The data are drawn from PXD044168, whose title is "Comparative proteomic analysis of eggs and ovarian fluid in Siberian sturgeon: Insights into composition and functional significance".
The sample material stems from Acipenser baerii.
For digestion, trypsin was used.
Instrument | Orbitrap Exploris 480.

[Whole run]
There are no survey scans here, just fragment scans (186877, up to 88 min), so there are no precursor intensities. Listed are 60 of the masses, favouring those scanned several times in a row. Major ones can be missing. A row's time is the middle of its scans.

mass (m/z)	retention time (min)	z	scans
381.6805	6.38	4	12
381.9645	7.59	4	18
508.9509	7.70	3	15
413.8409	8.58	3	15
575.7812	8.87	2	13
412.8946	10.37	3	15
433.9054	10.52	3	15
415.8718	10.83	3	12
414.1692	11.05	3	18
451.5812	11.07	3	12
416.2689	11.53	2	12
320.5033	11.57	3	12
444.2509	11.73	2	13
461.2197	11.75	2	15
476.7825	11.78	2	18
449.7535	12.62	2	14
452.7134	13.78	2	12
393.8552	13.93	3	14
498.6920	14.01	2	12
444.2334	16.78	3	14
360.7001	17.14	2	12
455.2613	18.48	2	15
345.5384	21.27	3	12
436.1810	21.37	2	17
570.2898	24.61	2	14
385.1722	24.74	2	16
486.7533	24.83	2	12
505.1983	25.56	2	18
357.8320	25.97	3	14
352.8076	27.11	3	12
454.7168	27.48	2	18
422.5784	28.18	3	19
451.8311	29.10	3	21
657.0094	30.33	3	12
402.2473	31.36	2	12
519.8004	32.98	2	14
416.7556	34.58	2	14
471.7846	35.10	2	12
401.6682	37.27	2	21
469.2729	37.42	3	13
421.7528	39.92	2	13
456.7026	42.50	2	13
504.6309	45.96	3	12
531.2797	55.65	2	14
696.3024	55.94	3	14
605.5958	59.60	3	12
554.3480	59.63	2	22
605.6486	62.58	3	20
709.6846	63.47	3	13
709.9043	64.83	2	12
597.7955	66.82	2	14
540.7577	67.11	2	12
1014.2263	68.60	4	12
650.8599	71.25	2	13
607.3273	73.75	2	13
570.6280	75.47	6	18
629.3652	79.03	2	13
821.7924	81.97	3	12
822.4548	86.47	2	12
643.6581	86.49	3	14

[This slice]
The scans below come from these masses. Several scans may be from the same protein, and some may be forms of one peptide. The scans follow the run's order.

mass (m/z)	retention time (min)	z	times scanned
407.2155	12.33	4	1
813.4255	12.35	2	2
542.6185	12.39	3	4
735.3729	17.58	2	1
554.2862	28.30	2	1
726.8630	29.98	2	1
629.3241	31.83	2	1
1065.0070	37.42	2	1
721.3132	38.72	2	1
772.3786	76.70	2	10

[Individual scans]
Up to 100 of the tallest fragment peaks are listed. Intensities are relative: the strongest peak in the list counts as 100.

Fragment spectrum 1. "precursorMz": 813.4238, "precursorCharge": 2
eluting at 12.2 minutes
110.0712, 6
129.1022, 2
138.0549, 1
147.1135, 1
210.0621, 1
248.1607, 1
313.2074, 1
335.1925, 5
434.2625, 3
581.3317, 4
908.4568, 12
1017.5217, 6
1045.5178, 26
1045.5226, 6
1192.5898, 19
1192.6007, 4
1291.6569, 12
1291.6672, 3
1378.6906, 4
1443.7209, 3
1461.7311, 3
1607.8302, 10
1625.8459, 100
Fragment annotation:
ion	m/z
immonium H	110.0712
y1-H2O	129.1022
y1	147.1135
y2	248.1607
y3	335.1925
y4	434.2625
y5	581.3317
b9	908.4568
a10	1017.5217
b10	1045.5178
b11	1192.5898
b12	1291.6569
b13	1378.6906
b14-H2O	1461.7311
precursor	1625.8459
Best match: RQPAAPSEAHFVSTK
Confidence: high
Competing matches: none found
Source protein: Large ribosomal subunit protein eL21 (RPL21, A0AAD8DHH9, Acipenser oxyrinchus)

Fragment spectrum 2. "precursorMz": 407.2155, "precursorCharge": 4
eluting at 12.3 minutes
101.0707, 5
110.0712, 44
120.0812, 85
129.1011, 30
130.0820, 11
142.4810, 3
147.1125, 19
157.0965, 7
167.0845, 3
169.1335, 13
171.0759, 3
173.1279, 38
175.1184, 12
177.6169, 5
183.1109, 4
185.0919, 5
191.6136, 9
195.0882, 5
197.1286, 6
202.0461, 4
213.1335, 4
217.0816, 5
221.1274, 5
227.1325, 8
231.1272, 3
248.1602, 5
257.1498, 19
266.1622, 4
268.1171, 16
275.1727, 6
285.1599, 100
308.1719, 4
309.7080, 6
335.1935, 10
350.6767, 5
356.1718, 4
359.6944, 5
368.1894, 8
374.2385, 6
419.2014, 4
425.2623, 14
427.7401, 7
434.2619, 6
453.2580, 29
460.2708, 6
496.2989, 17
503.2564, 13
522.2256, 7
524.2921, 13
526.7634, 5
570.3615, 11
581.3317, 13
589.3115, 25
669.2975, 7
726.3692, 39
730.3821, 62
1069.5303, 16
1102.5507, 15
The same neutral mass as scan 1, at another charge and at about the same time. Recurring here: scan 1's y1, y2, y3, y4 and y5.
Fragment annotation:
ion	m/z
immonium Q	101.0707
immonium H	110.0712
immonium F	120.0812
y1-H2O	129.1011
y1	147.1125
b3^2	191.6136
b4^2	227.1325
y2	248.1602
y3	335.1935
int(AHF)	356.1718
y6^2	359.6944
y10^3	368.1894
a4	425.2623
y4	434.2619
b4	453.2580
a5	496.2989
y9^2	503.2564
b5	524.2921
y5	581.3317
int(PSEAHF)	669.2975
y14-H2O^2	726.3692
y10	1102.5507
Best match: RQPAAPSEAHFVSTK
Confidence: very high
Competing matches: none found
Source protein: Large ribosomal subunit protein eL21 (RPL21, A0AAD8DHH9, Acipenser oxyrinchus)

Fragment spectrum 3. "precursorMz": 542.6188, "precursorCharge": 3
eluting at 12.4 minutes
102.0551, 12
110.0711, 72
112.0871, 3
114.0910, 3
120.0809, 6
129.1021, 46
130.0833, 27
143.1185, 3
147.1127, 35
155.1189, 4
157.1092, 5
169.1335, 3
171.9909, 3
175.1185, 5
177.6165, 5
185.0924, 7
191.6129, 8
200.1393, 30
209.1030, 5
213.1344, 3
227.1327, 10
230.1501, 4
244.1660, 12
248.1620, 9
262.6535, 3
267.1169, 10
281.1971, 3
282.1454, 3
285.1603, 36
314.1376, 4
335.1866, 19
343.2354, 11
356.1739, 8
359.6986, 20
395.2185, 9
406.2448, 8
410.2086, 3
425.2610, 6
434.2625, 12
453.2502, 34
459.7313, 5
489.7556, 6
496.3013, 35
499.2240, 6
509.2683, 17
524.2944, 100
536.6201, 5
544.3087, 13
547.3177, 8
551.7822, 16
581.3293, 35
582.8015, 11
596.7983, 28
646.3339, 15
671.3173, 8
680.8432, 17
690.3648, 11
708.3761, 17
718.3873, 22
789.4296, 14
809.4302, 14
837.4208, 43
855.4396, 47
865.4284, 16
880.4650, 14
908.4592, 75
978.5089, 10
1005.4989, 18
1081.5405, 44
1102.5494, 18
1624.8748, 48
The same neutral mass as scan 1, in a different charge state and at about the same time. Recurring here: that scan's b9, y1, y2, y3, y4 and y5.
Fragment annotation:
ion	m/z
immonium E	102.0551
immonium H	110.0711
immonium R-NH3	112.0871
immonium F	120.0809
y1-H2O	129.1021
y1	147.1127
int(PS)	185.0924
b3^2	191.6129
int(AH)	209.1030
b4^2	227.1327
y2-H2O	230.1501
y2	248.1620
b5^2	262.6535
int(PSE)	314.1376
y3	335.1866
int(AHF)	356.1739
y6^2	359.6986
y7^2	395.2185
b8-H2O^2	410.2086
a4	425.2610
y4	434.2625
b4	453.2502
y8^2	459.7313
a5	496.3013
b5	524.2944
precursor-H2O^3	536.6201
y10^2	551.7822
y5	581.3293
b11^2	596.7983
b12^2	646.3339
b13-H2O^2	680.8432
b7-H2O	690.3648
b7	708.3761
y6	718.3873
y7	789.4296
a8	809.4302
b8	837.4208
a9	880.4650
b9	908.4592
y9	1005.4989
y10	1102.5494
Best match: RQPAAPSEAHFVSTK
Confidence: very high
Competing matches: none found
Source protein: Large ribosomal subunit protein eL21 (RPL21, A0AAD8DHH9, Acipenser oxyrinchus)

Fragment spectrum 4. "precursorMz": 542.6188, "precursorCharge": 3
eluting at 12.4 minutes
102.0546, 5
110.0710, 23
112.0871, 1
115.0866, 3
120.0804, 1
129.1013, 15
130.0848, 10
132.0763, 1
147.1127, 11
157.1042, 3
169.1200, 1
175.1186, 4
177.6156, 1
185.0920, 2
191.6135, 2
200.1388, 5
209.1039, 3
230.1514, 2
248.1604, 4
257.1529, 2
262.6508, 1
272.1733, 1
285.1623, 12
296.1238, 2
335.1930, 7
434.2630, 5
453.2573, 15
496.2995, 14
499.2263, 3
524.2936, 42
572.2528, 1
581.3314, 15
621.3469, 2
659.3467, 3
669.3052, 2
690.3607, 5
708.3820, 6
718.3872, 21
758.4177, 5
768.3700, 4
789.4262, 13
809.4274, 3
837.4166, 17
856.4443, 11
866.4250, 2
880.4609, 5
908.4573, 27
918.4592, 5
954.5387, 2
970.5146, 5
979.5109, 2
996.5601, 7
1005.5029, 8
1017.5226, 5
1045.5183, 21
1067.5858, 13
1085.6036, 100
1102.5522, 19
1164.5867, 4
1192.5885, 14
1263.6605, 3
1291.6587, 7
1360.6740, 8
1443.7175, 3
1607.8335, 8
Same precursor as scan 3 and at about the same time. Shared peaks include that scan's y2, y3, y4, y5, y6, y7, y9 and y10.
Fragment annotation:
ion	m/z
immonium E	102.0546
immonium H	110.0710
immonium R-NH3	112.0871
immonium F	120.0804
y1-H2O	129.1013
y1-NH3	130.0848
y1	147.1127
int(PS)	185.0920
b3^2	191.6135
int(AH)	209.1039
y2-H2O	230.1514
y2	248.1604
b5^2	262.6508
y3	335.1930
y4	434.2630
b4	453.2573
a5	496.2995
b5	524.2936
y5	581.3314
b6	621.3469
b7	708.3820
y6	718.3872
y7	789.4262
a8	809.4274
b8	837.4166
a9	880.4609
b9	908.4573
y8	918.4592
y9	1005.5029
a10	1017.5226
b10	1045.5183
y10	1102.5522
a11	1164.5867
b11	1192.5885
a12	1263.6605
b12	1291.6587
b13-H2O	1360.6740
Best match: RQPAAPSEAHFVSTK
Confidence: very high
Competing matches: none found
Source protein: Large ribosomal subunit protein eL21 (RPL21, A0AAD8DHH9, Acipenser oxyrinchus)

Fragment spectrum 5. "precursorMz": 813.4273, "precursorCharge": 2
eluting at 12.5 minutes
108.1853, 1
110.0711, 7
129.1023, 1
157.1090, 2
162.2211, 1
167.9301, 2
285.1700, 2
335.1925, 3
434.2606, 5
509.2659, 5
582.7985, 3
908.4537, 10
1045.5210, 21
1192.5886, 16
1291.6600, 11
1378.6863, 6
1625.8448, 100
The same neutral mass as scan 3, at another charge and at about the same time. The peaks in common include scan 3's b9, y3 and y4.
Fragment annotation:
ion	m/z
immonium H	110.0711
y1-H2O	129.1023
b2	285.1700
y3	335.1925
y4	434.2606
b9	908.4537
b10	1045.5210
b11	1192.5886
b12	1291.6600
b13	1378.6863
precursor	1625.8448
Best match: RQPAAPSEAHFVSTK
Confidence: high
Competing matches: none found
Source protein: Large ribosomal subunit protein eL21 (RPL21, A0AAD8DHH9, Acipenser oxyrinchus)

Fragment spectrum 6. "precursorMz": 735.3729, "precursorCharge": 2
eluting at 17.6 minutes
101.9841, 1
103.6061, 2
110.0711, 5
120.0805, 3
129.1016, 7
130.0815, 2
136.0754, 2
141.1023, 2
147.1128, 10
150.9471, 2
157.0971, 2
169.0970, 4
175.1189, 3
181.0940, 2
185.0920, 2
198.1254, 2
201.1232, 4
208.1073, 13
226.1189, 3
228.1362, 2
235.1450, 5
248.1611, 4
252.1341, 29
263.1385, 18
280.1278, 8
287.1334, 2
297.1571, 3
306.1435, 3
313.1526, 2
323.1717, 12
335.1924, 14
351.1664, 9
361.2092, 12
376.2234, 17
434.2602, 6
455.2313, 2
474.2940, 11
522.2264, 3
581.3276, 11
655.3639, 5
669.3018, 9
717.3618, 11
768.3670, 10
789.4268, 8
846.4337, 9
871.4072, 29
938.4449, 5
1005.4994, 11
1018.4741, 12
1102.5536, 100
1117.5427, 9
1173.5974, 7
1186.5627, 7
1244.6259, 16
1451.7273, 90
Compared with scan 2, the neutral mass is about 156.10 Da lighter. Recurring here: scan 2's y1, y2, y3, y4, y5 and y10. Shifted by that mass: that scan's b4 to 297.1571 (b3 here).
Fragment annotation:
ion	m/z
immonium H	110.0711
immonium F	120.0805
y1-H2O	129.1016
int(PA-CO)	141.1023
y1	147.1128
int(PS-CO)	157.0971
int(PA)	169.0970
int(PS)	185.0920
a2	198.1254
b2-H2O	208.1073
b2	226.1189
y2	248.1611
b3-NH3	280.1278
b3	297.1571
y3	335.1924
b4-NH3	351.1664
y4	434.2602
y5	581.3276
int(PSEAHF)	669.3018
y7	789.4268
b9-H2O	871.4072
y9	1005.4994
b10-H2O	1018.4741
y10	1102.5536
b11-H2O	1117.5427
y11	1173.5974
y12	1244.6259
Best match: QPAAPSEAHFVSTK
Confidence: very high
Competing matches: none found
Source protein: Large ribosomal subunit protein eL21 (RPL21, A0AAD8DHH9, Acipenser oxyrinchus)

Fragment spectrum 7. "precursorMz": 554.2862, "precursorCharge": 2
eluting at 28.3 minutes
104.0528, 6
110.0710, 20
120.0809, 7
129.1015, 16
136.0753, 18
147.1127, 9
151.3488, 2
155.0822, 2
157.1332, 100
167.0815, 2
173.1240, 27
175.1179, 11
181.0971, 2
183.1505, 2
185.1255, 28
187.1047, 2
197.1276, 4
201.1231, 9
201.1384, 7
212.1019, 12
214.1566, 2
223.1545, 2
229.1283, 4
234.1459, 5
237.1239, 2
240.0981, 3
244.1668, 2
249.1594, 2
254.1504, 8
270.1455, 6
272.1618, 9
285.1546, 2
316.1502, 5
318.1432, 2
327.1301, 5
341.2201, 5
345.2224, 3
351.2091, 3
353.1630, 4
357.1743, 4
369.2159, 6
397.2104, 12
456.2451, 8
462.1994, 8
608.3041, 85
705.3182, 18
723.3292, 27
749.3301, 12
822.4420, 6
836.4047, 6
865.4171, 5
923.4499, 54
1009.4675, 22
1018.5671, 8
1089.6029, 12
Fragment annotation:
ion	m/z
y1-H2O	129.1015
immonium Y	136.0753
y1	147.1127
a2	157.1332
b2	185.1255
int(IS)	201.1231
int(PN)	212.1019
y2	234.1459
a3	244.1668
b3-H2O	254.1504
b3	272.1618
int(SID)	316.1502
int(DPN)	327.1301
y6-H2O^2	353.1630
y3	397.2104
int(PNYS)	462.1994
y5	608.3041
y6-H2O	705.3182
y6	723.3292
y7	836.4047
y8	923.4499
Best match: AISIDPNYSK
Confidence: very high
Competing matches: none found
Source protein: Small glutamine-rich tetratricopeptide repeat-containing protein alpha (Sgta, A0AAD8CSS1, Acipenser oxyrinchus)

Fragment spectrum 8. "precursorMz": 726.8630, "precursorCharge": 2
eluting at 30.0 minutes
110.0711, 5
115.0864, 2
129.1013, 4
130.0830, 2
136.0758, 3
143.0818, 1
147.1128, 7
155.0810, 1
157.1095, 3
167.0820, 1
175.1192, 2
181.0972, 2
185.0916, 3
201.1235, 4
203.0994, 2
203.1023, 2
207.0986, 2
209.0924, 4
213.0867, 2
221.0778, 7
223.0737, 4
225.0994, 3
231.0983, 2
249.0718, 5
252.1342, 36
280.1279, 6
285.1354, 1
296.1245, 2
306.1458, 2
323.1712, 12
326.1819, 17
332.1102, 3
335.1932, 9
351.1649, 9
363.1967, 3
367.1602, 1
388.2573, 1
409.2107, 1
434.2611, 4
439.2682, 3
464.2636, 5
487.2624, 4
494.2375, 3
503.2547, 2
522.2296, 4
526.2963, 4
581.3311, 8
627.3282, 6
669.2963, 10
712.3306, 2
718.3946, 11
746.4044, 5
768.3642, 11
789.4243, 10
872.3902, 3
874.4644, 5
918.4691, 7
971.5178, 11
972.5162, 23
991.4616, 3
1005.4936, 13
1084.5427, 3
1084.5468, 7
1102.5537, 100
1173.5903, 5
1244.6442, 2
Relative to scan 6, this peptide measures about 17.02 Da lighter. The peaks in common include that scan's y1, y3, y4, y5, y7, y9, y10 and y11. Shifted by that mass: scan 6's b2 to 209.0924.
Fragment annotation:
ion	m/z
immonium H	110.0711
int(AA-CO)	115.0864
y1-H2O	129.1013
int(AA)	143.0818
y1	147.1128
int(PS-H2O)	167.0820
a2	181.0972
int(PS)	185.0916
b2	209.0924
a3	252.1342
b3	280.1279
int(HF)	285.1354
a4	323.1712
y3	335.1932
b4	351.1649
y4	434.2611
y9^2	503.2547
int(PSEAH)	522.2296
y5	581.3311
int(PSEAHF)	669.2963
y6	718.3946
y7	789.4243
b9	872.3902
y8	918.4691
y9	1005.4936
y10-H2O	1084.5427
y10	1102.5537
y11	1173.5903
Best match: (pyro)-QPAAPSEAHFVSTK
Confidence: very high
Competing matches: none found
Source protein: Large ribosomal subunit protein eL21 (RPL21, A0AAD8DHH9, Acipenser oxyrinchus)

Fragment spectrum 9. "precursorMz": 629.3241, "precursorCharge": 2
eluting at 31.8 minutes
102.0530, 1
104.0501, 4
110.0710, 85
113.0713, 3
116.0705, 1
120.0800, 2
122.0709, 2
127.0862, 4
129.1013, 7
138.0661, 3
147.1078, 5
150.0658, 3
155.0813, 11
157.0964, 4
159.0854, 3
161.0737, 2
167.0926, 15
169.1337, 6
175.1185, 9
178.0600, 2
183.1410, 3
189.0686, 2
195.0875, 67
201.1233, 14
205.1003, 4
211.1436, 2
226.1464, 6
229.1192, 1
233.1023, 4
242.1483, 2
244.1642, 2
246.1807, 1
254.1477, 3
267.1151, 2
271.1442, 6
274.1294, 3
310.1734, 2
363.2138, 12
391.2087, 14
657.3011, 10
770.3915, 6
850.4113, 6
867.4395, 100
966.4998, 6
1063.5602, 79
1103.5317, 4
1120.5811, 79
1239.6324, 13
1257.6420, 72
Fragment annotation:
ion	m/z
immonium H	110.0710
int(GP-CO)	127.0862
int(GP)	155.0813
a2	167.0926
y1	175.1185
b2	195.0875
int(LS)	201.1233
int(PL)	211.1436
int(GPV)	254.1477
b3-H2O	274.1294
a4	363.2138
b4	391.2087
y5	657.3011
y6	770.3915
y7-NH3	850.4113
y7	867.4395
y8	966.4998
y9	1063.5602
y10	1120.5811
precursor	1257.6420
Best match: HGPVPLSTYMR
Confidence: very high
Competing matches: none found
Source protein: Large ribosomal subunit protein eL21 (RPL21, A0AAD8DHH9, Acipenser oxyrinchus)

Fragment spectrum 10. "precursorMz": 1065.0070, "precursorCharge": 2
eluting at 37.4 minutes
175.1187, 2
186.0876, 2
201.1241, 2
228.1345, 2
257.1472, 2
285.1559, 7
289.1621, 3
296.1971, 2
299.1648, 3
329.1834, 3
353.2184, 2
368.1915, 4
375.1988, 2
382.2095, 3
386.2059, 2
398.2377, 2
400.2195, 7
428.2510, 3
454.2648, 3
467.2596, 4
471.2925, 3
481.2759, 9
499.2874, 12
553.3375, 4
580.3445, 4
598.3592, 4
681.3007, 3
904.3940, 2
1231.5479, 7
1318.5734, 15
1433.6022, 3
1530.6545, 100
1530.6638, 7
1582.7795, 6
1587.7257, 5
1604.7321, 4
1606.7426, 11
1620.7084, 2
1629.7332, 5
Fragment annotation:
ion	m/z
y1	175.1187
int(NA)	186.0876
b2	201.1241
int(IN)	228.1345
int(NAV)	285.1559
b3-H2O	296.1971
int(TIN)	329.1834
y3	375.1988
int(NAVP)	382.2095
int(INAV)	398.2377
int(TINA)	400.2195
b4	428.2510
a5	471.2925
b5-H2O	481.2759
b5	499.2874
b6-H2O	580.3445
b6	598.3592
y8	904.3940
y11	1231.5479
y12	1318.5734
y13	1433.6022
y14	1530.6545
b16-H2O	1606.7426
y15	1629.7332
Best match: VTINAVPDSPTEEEAAEAER picked at isotope +1
Confidence: very high
Competing matches: none found
Source protein: Small glutamine-rich tetratricopeptide repeat-containing protein alpha (Sgta, A0AAD8CSS1, Acipenser oxyrinchus)

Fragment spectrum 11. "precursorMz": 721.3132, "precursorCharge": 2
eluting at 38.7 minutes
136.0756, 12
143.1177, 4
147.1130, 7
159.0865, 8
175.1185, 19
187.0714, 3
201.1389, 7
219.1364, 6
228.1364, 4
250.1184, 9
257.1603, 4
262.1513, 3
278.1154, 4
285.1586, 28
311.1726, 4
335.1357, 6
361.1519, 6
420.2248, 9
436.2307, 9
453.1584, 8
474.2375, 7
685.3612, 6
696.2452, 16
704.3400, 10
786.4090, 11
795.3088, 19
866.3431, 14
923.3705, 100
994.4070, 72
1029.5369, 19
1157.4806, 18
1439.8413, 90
Fragment annotation:
ion	m/z
immonium Y	136.0756
a2	143.1177
y1	175.1185
int(VQ)	228.1364
int(NY-CO)	250.1184
a3	257.1603
int(NY)	278.1154
b3	285.1586
int(GNY)	335.1357
y3	453.1584
y5	696.2452
y6	795.3088
y7	866.3431
y8	923.3705
y9	994.4070
y10	1157.4806
Best match: LGNYAGAVQDC(mmts)ER
Confidence: very high
Competing matches: none found
Source protein: Small glutamine-rich tetratricopeptide repeat-containing protein alpha (Sgta, A0AAD8CSS1, Acipenser oxyrinchus)

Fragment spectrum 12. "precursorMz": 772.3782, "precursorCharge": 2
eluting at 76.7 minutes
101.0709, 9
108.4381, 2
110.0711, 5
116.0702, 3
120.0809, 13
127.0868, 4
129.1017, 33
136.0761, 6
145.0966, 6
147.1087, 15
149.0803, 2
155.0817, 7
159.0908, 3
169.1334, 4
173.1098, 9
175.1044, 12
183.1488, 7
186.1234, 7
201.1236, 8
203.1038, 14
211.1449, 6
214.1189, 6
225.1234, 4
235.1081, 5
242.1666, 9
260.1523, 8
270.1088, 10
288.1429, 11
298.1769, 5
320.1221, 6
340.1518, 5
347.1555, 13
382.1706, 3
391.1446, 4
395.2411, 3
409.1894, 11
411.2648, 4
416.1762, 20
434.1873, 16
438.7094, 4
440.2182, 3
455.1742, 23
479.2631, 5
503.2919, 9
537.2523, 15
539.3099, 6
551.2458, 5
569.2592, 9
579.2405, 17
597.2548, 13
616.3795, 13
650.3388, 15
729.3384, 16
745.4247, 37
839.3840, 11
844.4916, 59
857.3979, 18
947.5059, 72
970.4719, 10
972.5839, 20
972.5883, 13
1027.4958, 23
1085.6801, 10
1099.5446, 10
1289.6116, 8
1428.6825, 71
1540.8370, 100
Fragment annotation: none made
Best match: not identified

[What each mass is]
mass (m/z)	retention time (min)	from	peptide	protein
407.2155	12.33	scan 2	RQPAAPSEAHFVSTK	RPL21
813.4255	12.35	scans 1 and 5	RQPAAPSEAHFVSTK	RPL21
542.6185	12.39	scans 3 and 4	RQPAAPSEAHFVSTK	RPL21
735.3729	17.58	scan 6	QPAAPSEAHFVSTK	RPL21
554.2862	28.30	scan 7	AISIDPNYSK	Sgta
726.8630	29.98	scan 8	(pyro)-QPAAPSEAHFVSTK	RPL21
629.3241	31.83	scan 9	HGPVPLSTYMR	RPL21
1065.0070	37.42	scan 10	VTINAVPDSPTEEEAAEAER picked at isotope +1	Sgta
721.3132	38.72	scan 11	LGNYAGAVQDC(mmts)ER	Sgta
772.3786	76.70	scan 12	no label	-

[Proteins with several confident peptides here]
- Scans 1, 2, 3, 4, 5, 6, 8 and 9: 3 peptides of Large ribosomal subunit protein eL21 (RPL21, A0AAD8DHH9, Acipenser oxyrinchus). These scans cover residues 22-32 and 130-144 of its 160 residues.
- Scans 7, 10 and 11: 3 peptides of Small glutamine-rich tetratricopeptide repeat-containing protein alpha (Sgta, A0AAD8CSS1, Acipenser oxyrinchus). These scans cover residues 73-92 and 137-159 of its 335 residues.